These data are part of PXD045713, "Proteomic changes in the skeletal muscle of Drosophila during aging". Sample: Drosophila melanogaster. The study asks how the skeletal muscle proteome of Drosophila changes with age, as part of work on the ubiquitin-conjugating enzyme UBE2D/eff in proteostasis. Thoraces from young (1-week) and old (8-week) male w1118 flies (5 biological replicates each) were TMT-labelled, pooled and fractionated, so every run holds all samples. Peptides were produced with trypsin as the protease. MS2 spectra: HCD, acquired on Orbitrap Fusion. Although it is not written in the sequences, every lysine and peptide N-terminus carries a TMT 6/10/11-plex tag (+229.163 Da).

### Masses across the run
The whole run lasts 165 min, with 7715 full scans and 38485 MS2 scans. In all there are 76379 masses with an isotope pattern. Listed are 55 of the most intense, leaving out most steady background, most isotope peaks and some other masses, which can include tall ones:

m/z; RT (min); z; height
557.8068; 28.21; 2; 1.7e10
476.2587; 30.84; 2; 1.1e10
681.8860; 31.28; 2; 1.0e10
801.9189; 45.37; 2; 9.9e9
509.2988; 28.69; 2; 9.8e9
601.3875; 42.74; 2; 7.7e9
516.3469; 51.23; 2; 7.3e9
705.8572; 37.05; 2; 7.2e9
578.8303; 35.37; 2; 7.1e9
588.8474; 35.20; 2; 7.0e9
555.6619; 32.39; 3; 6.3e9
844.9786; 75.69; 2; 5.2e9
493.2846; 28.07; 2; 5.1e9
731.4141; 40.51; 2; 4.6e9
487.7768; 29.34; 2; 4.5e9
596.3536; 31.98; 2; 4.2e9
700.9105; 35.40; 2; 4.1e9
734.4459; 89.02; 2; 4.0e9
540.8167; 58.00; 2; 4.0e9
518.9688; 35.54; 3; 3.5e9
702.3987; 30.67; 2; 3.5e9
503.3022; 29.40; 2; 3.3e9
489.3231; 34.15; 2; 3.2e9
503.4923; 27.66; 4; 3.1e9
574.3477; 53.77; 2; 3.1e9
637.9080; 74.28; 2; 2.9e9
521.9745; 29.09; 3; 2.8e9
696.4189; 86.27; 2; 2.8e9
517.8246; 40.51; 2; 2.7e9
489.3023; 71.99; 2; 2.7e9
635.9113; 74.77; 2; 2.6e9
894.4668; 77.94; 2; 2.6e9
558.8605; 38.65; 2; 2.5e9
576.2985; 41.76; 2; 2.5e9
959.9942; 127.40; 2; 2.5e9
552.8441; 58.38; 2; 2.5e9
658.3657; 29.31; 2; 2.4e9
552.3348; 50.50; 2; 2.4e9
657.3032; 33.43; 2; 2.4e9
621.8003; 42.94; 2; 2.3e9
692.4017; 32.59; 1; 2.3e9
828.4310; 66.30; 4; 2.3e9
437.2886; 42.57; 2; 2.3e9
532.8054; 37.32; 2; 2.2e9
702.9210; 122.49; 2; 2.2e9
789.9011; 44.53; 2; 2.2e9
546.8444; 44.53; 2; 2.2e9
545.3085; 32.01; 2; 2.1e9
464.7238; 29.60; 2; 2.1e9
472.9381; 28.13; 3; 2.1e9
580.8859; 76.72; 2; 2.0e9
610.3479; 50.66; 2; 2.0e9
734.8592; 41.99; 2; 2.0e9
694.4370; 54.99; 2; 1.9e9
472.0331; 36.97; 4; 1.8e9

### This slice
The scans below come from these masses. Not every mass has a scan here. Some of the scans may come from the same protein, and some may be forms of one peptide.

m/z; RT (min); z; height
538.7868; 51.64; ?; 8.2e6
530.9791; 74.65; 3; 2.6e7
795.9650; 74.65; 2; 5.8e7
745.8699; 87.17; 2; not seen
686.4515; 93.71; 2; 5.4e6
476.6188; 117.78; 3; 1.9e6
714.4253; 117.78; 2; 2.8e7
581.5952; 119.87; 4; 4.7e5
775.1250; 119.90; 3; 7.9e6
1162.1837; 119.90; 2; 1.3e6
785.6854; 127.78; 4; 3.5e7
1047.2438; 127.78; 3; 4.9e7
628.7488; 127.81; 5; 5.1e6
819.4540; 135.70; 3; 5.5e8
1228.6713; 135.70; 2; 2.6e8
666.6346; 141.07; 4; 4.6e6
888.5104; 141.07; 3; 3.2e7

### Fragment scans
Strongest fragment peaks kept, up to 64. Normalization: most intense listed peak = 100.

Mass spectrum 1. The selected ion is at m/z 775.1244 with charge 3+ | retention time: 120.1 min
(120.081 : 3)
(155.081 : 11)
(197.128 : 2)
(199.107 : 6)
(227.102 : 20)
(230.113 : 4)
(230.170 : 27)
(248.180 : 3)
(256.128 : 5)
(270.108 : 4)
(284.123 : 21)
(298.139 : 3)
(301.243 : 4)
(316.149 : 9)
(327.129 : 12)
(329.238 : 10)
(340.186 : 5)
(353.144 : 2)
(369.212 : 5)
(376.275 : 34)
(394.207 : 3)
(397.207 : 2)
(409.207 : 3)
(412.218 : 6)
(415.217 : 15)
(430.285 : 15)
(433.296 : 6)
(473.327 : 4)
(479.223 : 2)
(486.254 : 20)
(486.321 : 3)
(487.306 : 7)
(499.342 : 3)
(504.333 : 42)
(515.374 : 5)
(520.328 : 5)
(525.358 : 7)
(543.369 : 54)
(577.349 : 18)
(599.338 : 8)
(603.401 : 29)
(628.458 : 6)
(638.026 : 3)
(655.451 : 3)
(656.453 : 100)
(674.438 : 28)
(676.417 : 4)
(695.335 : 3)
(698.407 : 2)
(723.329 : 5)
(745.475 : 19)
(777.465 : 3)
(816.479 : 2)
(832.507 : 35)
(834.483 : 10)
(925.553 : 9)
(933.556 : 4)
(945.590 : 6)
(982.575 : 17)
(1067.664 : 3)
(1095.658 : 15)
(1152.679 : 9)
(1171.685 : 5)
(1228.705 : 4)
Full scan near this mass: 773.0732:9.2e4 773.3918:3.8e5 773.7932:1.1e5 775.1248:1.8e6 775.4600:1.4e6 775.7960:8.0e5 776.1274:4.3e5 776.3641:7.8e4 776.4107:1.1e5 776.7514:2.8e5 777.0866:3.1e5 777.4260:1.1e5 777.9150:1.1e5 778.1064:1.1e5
Ion assignments: 155.081 PG internal, 199.107 PE-CO internal, 227.102 PE internal, 230.113 SAA internal, 230.170 cleaved tag, 270.108 PGD internal, 284.123 GPE internal, 301.243 a1, 327.129 PGDG internal, 329.238 b1, 340.186 PEI internal, 376.275 y1, 397.207 IGPE internal, 430.285 b2, 486.321 y2-H2O, 487.306 y2-NH3, 504.333 y2, 515.374 a3, 525.358 b3-H2O, 543.369 b3, 603.401 y3, 628.458 a4, 656.453 b4, 674.438 y4, 745.475 y5, 832.507 y6, 925.553 b7, 945.590 y7, 982.575 b8, 1067.664 a9, 1095.658 b9, 1152.679 b10, 1171.685 y9, 1228.705 y10
Peptide matches:
1. VTLIPGDGIGPEISAAVQK: confident

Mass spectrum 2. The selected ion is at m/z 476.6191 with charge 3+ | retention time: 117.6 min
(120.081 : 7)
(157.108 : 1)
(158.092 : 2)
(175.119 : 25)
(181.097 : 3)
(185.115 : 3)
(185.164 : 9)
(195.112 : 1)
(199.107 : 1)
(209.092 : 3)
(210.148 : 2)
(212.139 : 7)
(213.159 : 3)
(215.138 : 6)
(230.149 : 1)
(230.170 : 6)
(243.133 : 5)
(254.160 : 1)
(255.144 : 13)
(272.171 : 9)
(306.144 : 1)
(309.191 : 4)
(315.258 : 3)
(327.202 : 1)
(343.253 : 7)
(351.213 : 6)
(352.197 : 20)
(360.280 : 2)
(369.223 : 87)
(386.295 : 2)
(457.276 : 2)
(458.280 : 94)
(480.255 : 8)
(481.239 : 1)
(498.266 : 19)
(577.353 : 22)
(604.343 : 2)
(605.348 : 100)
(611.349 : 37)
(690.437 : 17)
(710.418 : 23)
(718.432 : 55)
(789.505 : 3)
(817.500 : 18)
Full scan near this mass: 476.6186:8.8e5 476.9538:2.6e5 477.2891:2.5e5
Ion assignments: 120.081 imm F, 157.108 y1-H2O, 158.092 y1-NH3, 175.119 y1, 185.115 y3^2, 185.164 IV-CO internal, 195.112 PP internal, 213.159 IV internal, 215.138 IE-CO internal, 230.170 cleaved tag, 243.133 IE internal, 254.160 y2-H2O, 255.144 y2-NH3, 272.171 y2, 315.258 a1, 343.253 b1, 351.213 y3-H2O, 352.197 y3-NH3, 369.223 y3, 458.280 b2, 480.255 y4-H2O, 481.239 y4-NH3, 498.266 y4, 577.353 a3, 605.348 b3, 611.349 y5, 690.437 a4, 710.418 y6, 718.432 b4, 789.505 a5, 817.500 b5
Peptide matches:
1. LDFIVIEPPR: confident

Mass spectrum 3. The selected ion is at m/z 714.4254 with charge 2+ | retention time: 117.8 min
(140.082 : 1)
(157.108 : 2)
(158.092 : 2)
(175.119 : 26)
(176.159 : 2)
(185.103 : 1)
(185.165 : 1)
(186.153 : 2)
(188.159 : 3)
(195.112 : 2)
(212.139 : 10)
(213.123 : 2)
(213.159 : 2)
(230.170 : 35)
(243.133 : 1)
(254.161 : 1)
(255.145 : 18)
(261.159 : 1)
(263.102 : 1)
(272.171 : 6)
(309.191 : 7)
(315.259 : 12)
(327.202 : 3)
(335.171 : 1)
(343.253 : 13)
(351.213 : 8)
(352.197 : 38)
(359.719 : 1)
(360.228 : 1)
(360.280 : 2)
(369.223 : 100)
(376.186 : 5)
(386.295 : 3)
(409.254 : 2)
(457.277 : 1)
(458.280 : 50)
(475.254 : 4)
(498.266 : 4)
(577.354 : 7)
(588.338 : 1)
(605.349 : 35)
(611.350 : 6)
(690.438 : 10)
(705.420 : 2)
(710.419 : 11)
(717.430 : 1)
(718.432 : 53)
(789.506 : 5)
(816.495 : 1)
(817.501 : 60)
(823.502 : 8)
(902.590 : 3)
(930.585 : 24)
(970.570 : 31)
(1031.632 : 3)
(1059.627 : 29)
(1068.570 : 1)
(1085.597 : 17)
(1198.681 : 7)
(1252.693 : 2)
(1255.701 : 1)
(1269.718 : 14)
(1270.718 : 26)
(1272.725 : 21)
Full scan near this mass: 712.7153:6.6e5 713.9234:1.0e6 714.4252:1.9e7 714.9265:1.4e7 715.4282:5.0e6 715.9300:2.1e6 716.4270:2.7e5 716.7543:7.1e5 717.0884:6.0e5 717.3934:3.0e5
The same neutral mass as scan 2, in a different charge state and at about the same time. The peaks in common include scan 2's b4, b5, y1, y2, y3, y4, y5 and y6.
Ion assignments: 157.108 y1-H2O, 158.092 y1-NH3, 175.119 y1, 185.165 IV-CO internal, 195.112 PP internal, 213.159 IV internal, 230.170 cleaved tag, 243.133 IE internal, 254.161 y2-H2O, 255.145 y2-NH3, 261.159 FI internal, 263.102 DF internal, 272.171 y2, 315.259 a1, 343.253 b1, 351.213 y3-H2O, 352.197 y3-NH3, 360.228 FIV internal, 369.223 y3, 376.186 DFI internal, 458.280 b2, 475.254 DFIV internal, 498.266 y4, 577.354 a3, 605.349 b3, 611.350 y5, 690.438 a4, 705.420 prec-H2O^2, 710.419 y6, 718.432 b4, 789.506 a5, 817.501 b5, 823.502 y7, 902.590 a6, 930.585 b6, 970.570 y8, 1031.632 a7, 1059.627 b7, 1068.570 y9-NH3, 1085.597 y9
Peptide matches:
1. LDFIVIEPPR: confident

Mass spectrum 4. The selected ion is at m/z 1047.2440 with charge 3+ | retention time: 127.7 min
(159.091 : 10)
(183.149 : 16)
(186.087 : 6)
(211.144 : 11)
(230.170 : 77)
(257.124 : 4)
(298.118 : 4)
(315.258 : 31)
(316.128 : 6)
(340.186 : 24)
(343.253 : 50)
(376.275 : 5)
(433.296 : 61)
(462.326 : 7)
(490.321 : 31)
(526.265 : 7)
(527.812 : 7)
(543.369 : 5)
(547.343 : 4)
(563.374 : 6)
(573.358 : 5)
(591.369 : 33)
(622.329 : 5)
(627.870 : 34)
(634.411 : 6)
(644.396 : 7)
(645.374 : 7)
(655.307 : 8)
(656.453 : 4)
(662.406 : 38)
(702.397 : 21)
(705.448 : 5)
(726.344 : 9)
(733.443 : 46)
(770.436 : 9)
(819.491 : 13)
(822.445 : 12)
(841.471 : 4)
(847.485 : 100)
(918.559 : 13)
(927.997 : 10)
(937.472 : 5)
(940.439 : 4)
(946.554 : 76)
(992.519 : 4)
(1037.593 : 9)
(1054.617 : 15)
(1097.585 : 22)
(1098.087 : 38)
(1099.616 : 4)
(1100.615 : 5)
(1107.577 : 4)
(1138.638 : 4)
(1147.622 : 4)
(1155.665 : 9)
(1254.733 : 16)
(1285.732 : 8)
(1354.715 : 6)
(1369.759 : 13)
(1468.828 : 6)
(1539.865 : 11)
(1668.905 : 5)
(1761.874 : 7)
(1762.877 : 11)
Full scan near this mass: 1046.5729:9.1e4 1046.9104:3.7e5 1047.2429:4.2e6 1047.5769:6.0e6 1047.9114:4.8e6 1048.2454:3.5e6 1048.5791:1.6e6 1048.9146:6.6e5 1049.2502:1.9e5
Ion assignments: 159.091 imm W, 183.149 PI-CO internal, 186.087 AN internal, 211.144 PI internal, 230.170 cleaved tag, 257.124 AAN internal, 298.118 EW-H2O internal, 315.258 a1, 316.128 EW internal, 340.186 PIE internal, 343.253 b1, 376.275 y1, 433.296 y2, 462.326 a2, 490.321 b2, 526.265 PIEW internal, 527.812 y8^2, 563.374 a3, 573.358 b3-H2O, 591.369 b3, 622.329 PVRGPD internal, 627.870 y10^2, 634.411 a4, 644.396 b4-H2O, 645.374 y4, 655.307 PIEWE internal, 662.406 b4, 702.397 y5, 705.448 a5, 726.344 PIEWEA internal, 733.443 b5, 770.436 y13^2, 819.491 a6, 841.471 y6-NH3, 847.485 b6, 918.559 a7, 927.997 y15^2, 946.554 b7, 992.519 y16^2, 1037.593 y8-NH3, 1054.617 y8, 1097.585 y18^2, 1098.087 y18^2 M+1, 1138.638 y9-NH3, 1155.665 y9, 1254.733 y10, 1285.732 b10, 1369.759 y11, 1468.828 y12, 1539.865 y13, 1668.905 y14
Peptide matches:
1. IFTAANVPIEWEAVDVTPVRGPDGK: confident

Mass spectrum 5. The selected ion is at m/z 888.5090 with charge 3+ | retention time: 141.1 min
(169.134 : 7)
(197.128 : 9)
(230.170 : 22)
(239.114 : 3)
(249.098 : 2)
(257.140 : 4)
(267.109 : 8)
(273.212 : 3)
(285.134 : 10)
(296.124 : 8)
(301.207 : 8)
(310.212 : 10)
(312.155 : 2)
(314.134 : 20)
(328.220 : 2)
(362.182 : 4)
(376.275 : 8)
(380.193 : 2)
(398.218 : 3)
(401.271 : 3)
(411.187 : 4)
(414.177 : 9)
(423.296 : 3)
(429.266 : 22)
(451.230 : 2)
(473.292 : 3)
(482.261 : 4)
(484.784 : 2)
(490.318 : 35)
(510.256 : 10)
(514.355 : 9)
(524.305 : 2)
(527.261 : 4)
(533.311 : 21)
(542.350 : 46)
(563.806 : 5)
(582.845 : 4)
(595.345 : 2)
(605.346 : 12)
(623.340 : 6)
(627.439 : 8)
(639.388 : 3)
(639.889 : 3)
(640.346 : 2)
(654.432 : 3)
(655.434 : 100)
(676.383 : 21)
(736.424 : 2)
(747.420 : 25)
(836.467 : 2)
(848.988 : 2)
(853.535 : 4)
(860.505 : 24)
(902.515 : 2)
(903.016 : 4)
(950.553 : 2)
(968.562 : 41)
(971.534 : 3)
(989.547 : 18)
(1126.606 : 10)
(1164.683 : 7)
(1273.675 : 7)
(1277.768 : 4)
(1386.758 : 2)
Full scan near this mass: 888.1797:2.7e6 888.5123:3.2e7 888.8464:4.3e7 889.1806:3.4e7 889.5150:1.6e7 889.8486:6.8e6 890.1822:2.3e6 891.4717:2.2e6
Ion assignments: 169.134 PV-CO internal, 197.128 PV internal, 230.170 cleaved tag, 239.114 HE-CO internal, 249.098 HE-H2O internal, 257.140 FH-CO internal, 267.109 HE internal, 273.212 a1, 285.134 FH internal, 296.124 PTD-H2O internal, 301.207 b1, 310.212 PVL internal, 312.155 DPV internal, 314.134 PTD internal, 362.182 HEL-H2O internal, 376.275 y1, 380.193 HEL internal, 398.218 IFH internal, 401.271 a2, 411.187 PTDP internal, 414.177 FHE internal, 423.296 PVLI internal, 429.266 b2, 451.230 HELA internal, 473.292 y2-NH3, 490.318 y2, 510.256 PTDPV internal, 514.355 a3, 527.261 IFHE internal, 542.350 b3, 563.806 y8^2, 605.346 y3, 623.340 PTDPVL internal, 627.439 a4, 655.434 b4, 676.383 y4, 747.420 y5, 853.535 b6, 860.505 y6, 902.515 b14^2, 903.016 b14^2 M+1, 950.553 b7-H2O, 968.562 b7, 971.534 y7-H2O, 989.547 y7, 1126.606 y8, 1164.683 b9, 1273.675 y9, 1277.768 b10, 1386.758 y10
Peptide matches:
1. AQLIPTDPVLIFHELAADNK: confident

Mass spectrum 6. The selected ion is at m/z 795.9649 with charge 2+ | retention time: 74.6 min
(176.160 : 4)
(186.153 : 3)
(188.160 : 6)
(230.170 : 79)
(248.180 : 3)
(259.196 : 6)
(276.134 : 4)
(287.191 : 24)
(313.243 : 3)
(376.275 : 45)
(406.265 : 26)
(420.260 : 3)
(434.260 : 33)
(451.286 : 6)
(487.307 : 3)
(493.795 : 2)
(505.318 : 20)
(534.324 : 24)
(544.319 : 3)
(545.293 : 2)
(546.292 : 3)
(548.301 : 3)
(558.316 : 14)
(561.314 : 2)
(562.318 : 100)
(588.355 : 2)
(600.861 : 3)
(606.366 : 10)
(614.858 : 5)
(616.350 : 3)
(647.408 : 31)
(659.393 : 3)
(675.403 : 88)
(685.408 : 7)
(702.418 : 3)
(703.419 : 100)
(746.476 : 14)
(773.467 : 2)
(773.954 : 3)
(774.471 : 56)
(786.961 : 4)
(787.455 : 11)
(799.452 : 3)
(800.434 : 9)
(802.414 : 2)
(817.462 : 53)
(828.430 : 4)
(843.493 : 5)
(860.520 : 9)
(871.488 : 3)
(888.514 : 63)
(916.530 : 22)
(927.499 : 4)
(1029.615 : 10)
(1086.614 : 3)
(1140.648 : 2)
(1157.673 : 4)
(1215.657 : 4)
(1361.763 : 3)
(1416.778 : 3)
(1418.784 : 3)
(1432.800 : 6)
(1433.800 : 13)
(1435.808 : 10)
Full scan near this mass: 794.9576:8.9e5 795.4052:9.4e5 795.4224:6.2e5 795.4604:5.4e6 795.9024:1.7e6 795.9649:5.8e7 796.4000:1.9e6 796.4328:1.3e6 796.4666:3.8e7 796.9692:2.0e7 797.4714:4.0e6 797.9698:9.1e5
Ion assignments: 230.170 cleaved tag, 259.196 a1, 276.134 FQ internal, 287.191 b1, 376.275 y1, 406.265 a2, 434.260 b2, 487.307 y2-H2O, 505.318 y2, 534.324 a3, 545.293 b3-NH3, 562.318 b3, 588.355 y3-H2O, 606.366 y3, 647.408 a4, 675.403 b4, 685.408 y4-H2O, 703.419 y4, 746.476 a5, 774.471 b5, 786.961 prec-H2O^2, 787.455 prec-NH3^2, 799.452 y5-H2O, 800.434 y5-NH3, 817.462 y5, 860.520 a6, 871.488 b6-NH3, 888.514 b6, 916.530 y6, 1029.615 y7, 1086.614 b8, 1140.648 y8-NH3, 1157.673 y8, 1215.657 b9
Peptide matches:
1. GFQLVNPTEK: confident

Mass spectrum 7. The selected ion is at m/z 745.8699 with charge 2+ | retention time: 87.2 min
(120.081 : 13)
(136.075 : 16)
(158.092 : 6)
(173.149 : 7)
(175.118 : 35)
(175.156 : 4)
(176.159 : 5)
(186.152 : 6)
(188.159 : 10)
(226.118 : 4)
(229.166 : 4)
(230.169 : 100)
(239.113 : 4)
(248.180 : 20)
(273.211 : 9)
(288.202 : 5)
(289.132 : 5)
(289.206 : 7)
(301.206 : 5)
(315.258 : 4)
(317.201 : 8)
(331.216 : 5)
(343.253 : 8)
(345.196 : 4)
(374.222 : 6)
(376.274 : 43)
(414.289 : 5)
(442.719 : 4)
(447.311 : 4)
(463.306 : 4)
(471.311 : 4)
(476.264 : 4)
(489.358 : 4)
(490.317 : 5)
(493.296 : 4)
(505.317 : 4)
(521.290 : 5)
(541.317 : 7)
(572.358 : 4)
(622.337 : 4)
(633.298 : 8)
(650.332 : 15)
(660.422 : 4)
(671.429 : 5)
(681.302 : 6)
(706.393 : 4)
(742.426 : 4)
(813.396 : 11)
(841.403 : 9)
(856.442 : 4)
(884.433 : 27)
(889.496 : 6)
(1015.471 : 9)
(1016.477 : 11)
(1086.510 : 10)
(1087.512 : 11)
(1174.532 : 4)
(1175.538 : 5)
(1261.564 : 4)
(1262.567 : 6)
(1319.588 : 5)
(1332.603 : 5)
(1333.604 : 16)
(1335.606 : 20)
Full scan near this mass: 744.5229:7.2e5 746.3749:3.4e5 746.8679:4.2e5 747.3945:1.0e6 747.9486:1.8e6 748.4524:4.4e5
Ion assignments: 120.081 imm F, 136.075 imm Y, 158.092 y1-NH3, 175.118 y1, 230.169 cleaved tag, 289.132 y2-NH3, 289.206 a1, 317.201 b1, 374.222 b2, 476.264 y4, 493.296 a3, 521.290 b3, 622.337 a4, 650.332 b4, 813.396 b5, 841.403 y7, 856.442 a6, 884.433 b6, 1015.471 b7, 1016.477 b7 M+1, 1086.510 b8, 1087.512 b8 M+1, 1174.532 y10, 1175.538 y10 M+1
Peptide matches:
1. SGFEYAMAVMR: confident

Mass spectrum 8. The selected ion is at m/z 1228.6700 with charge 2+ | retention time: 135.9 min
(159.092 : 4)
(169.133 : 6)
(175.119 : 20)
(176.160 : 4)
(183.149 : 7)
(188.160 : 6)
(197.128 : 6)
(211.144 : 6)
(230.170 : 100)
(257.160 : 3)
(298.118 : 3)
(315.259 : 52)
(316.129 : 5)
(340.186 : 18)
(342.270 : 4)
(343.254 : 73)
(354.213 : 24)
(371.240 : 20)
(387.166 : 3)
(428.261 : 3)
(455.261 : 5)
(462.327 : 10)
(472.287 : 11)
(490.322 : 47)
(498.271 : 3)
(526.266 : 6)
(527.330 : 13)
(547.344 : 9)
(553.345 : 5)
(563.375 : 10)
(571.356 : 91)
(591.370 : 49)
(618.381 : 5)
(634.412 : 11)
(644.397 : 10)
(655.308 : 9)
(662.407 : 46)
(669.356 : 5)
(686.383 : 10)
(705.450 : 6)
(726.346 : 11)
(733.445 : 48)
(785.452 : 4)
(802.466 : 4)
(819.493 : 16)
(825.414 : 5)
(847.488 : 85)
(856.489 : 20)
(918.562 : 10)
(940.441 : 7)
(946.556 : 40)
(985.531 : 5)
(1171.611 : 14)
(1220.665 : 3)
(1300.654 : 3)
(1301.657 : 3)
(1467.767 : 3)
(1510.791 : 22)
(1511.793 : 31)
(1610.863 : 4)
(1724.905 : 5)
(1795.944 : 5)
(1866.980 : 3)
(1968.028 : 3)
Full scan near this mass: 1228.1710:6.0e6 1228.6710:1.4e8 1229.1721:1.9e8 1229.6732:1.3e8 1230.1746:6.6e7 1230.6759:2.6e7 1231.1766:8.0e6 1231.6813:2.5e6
Compared with scan 4, this peptide measures about 683.38 Da lighter. Shared peaks include scan 4's b1, b2, b3, b4, b5, b6 and b7. Moved by the same mass: that scan's y8 to 371.240 (y3 here), y9 to 472.287 (y4 here), y10 to 571.356 (y5 here), y11 to 686.383 (y6 here), y12 to 785.452 (y7 here).
Ion assignments: 159.092 imm W, 169.133 VP-CO internal, 175.119 y1, 183.149 PI-CO internal, 197.128 VP internal, 211.144 PI internal, 230.170 cleaved tag, 257.160 y2-NH3, 298.118 EW-H2O internal, 315.259 a1, 316.129 EW internal, 340.186 PIE internal, 343.254 b1, 354.213 y3-NH3, 371.240 y3, 387.166 WEA internal, 455.261 y4-NH3, 462.327 a2, 472.287 y4, 490.322 b2, 526.266 PIEW internal, 553.345 y5-H2O, 563.375 a3, 571.356 y5, 591.370 b3, 634.412 a4, 644.397 b4-H2O, 655.308 PIEWE internal, 662.407 b4, 669.356 y6-NH3, 686.383 y6, 705.450 a5, 726.346 PIEWEA internal, 733.445 b5, 785.452 y7, 819.493 a6, 847.488 b6, 856.489 y8, 918.562 a7, 946.556 b7, 985.531 y9, 1171.611 y10, 1300.654 y11, 1301.657 y11 M+1, 1510.791 y13, 1511.793 y13 M+1, 1968.028 b16-NH3
Peptide matches:
1. IFTAANVPIEWEAVDVTPVR: confident

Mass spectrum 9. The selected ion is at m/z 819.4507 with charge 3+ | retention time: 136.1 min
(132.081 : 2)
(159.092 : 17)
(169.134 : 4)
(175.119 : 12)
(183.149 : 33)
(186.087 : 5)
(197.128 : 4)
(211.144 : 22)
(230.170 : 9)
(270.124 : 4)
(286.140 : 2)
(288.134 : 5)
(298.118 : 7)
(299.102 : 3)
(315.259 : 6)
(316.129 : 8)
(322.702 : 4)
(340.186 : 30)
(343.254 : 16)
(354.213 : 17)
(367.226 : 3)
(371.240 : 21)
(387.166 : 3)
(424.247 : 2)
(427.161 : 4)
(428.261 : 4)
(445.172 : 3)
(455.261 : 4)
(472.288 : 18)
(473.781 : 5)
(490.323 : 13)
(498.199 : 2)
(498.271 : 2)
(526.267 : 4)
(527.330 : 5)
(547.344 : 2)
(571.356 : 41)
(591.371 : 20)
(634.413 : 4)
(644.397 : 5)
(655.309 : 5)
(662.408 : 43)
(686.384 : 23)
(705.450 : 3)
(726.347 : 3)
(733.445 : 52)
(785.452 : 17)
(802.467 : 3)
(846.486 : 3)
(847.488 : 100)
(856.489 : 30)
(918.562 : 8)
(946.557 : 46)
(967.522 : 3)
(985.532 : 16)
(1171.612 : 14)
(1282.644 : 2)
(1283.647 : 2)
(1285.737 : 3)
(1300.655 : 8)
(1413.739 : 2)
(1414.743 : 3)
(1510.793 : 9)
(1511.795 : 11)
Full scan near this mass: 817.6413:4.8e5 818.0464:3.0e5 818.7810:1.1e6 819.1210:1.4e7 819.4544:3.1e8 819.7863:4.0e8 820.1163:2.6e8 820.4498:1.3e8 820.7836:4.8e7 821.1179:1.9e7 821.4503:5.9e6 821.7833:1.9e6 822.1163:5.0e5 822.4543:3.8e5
Same neutral mass as scan 8, at another charge and at about the same time. Shared peaks include that scan's y5, y6, y7, y8, y9, y10, y11 and y13.
Ion assignments: 159.092 imm W, 169.134 VP-CO internal, 175.119 y1, 183.149 PI-CO internal, 186.087 AN internal, 197.128 VP internal, 211.144 PI internal, 230.170 cleaved tag, 286.140 AVD internal, 288.134 EW-CO internal, 298.118 EW-H2O internal, 315.259 a1, 316.129 EW internal, 340.186 PIE internal, 343.254 b1, 354.213 y3-NH3, 371.240 y3, 387.166 WEA internal, 427.161 EWE-H2O internal, 445.172 EWE internal, 455.261 y4-NH3, 472.288 y4, 490.323 b2, 526.267 PIEW internal, 571.356 y5, 591.371 b3, 634.413 a4, 644.397 b4-H2O, 655.309 PIEWE internal, 662.408 b4, 686.384 y6, 705.450 a5, 726.347 PIEWEA internal, 733.445 b5, 785.452 y7, 847.488 b6, 856.489 y8, 918.562 a7, 946.557 b7, 967.522 y9-H2O, 985.532 y9, 1171.612 y10, 1282.644 y11-H2O, 1283.647 y11-H2O M+1, 1285.737 b10, 1300.655 y11, 1413.739 y12, 1414.743 y12 M+1, 1510.793 y13, 1511.795 y13 M+1
Peptide matches:
1. IFTAANVPIEWEAVDVTPVR: confident

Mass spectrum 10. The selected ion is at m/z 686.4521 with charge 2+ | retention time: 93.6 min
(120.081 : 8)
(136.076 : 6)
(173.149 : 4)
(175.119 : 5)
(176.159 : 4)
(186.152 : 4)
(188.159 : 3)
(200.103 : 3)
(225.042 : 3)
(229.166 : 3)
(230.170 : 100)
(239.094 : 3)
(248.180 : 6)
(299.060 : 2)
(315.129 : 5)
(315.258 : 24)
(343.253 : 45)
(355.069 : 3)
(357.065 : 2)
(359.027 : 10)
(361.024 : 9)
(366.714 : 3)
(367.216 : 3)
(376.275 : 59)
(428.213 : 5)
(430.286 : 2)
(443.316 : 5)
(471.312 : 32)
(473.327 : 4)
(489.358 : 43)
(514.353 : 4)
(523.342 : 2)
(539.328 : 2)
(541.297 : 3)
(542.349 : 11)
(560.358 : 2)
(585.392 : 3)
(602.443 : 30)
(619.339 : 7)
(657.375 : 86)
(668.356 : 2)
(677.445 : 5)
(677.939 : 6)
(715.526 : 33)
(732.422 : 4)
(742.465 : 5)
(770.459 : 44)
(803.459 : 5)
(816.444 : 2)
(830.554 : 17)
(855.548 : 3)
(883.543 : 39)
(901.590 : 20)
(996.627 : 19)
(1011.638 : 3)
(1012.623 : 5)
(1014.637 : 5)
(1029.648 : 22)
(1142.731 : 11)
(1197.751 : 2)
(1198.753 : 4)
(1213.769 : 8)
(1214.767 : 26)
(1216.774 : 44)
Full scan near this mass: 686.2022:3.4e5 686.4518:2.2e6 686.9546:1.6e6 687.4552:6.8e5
Ion assignments: 200.103 QA internal, 230.170 cleaved tag, 315.129 QAD internal, 315.258 a1, 343.253 b1, 376.275 y1, 428.213 QADI internal, 443.316 a2, 471.312 b2, 489.358 y2, 514.353 a3, 542.349 b3, 602.443 y3, 657.375 b4, 677.445 prec-H2O^2, 677.939 prec-NH3^2, 715.526 y4, 742.465 a5, 770.459 b5, 830.554 y5, 855.548 a6, 883.543 b6, 901.590 y6, 996.627 b7, 1011.638 y7-H2O, 1012.623 y7-NH3, 1029.648 y7
Peptide matches:
1. LQADIILK: confident

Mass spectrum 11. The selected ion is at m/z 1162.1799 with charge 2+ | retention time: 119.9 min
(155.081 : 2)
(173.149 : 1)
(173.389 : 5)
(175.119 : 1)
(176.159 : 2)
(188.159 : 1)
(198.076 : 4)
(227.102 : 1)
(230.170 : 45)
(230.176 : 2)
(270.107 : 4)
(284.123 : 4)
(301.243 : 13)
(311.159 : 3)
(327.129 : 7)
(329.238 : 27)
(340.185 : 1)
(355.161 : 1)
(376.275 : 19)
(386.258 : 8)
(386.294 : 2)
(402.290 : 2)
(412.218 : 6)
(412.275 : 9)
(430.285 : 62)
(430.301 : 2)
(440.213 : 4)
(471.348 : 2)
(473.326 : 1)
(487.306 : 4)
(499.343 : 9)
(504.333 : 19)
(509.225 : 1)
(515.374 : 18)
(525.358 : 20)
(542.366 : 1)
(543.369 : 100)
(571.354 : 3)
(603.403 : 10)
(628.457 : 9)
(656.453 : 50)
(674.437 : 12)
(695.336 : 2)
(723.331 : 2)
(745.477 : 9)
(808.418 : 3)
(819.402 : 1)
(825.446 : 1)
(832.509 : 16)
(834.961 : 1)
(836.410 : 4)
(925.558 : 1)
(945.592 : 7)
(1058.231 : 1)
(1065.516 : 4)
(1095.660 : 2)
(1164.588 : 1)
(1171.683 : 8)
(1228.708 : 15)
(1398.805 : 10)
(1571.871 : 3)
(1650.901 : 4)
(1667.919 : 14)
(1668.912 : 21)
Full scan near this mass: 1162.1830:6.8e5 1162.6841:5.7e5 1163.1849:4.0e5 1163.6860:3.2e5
Same neutral mass as scan 1, at another charge and at about the same time. Recurring here: that scan's y2, y3, y4, y5, y6, y7, y9 and y10.
Ion assignments: 155.081 PG internal, 227.102 PE internal, 230.170 cleaved tag, 270.107 PGD internal, 284.123 GPE internal, 301.243 a1, 327.129 PGDG internal, 329.238 b1, 340.185 PEI internal, 376.275 y1, 402.290 a2, 412.275 b2-H2O, 430.285 b2, 440.213 PGDGI internal, 487.306 y2-NH3, 504.333 y2, 515.374 a3, 525.358 b3-H2O, 543.369 b3, 603.403 y3, 628.457 a4, 656.453 b4, 674.437 y4, 745.477 y5, 832.509 y6, 925.558 b7, 945.592 y7, 1095.660 b9, 1171.683 y9, 1228.708 y10, 1398.805 y12, 1650.901 y15-NH3, 1667.919 y15, 1668.912 y15 M+1
Peptide matches:
1. VTLIPGDGIGPEISAAVQK: confident

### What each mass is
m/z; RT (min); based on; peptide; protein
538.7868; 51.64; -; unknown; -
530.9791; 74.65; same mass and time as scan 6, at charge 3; GFQLVNPTEK; Lipt1
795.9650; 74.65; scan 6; GFQLVNPTEK; Lipt1
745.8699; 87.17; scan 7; SGFEYAMAVMR; Cyp4g15
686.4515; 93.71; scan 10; LQADIILK; Cyp4g15 (or a close relative)
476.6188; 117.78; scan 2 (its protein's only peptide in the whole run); LDFIVIEPPR; Pmi (rests on one peptide)
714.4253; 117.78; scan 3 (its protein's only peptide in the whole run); LDFIVIEPPR; Pmi (rests on one peptide)
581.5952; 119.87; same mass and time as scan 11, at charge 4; VTLIPGDGIGPEISAAVQK; Idh3a
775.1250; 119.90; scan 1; VTLIPGDGIGPEISAAVQK; Idh3a
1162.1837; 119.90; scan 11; VTLIPGDGIGPEISAAVQK; Idh3a
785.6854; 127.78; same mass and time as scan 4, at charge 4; IFTAANVPIEWEAVDVTPVRGPDGK; Idh3a
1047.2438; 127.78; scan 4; IFTAANVPIEWEAVDVTPVRGPDGK; Idh3a
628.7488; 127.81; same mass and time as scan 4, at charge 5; IFTAANVPIEWEAVDVTPVRGPDGK; Idh3a
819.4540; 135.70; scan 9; IFTAANVPIEWEAVDVTPVR; Idh3a
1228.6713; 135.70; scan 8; IFTAANVPIEWEAVDVTPVR; Idh3a
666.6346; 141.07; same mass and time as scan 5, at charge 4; AQLIPTDPVLIFHELAADNK; IleRS
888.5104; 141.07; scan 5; AQLIPTDPVLIFHELAADNK; IleRS

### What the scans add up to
- Scans 1, 4, 8, 9 and 11: 3 peptides of Probable isocitrate dehydrogenase [NAD] subunit alpha, mitochondrial (Idh3a, Q9VWH4). These scans cover residues 50-93 of its 377 residues.
- Scans 7 and 10: 2 peptides of Cytochrome P450 4g15 (Cyp4g15, Q9VYY4). These scans cover residues 207-217 and 553-560 of its 574 residues. 1 of the peptides could also come from a close relative.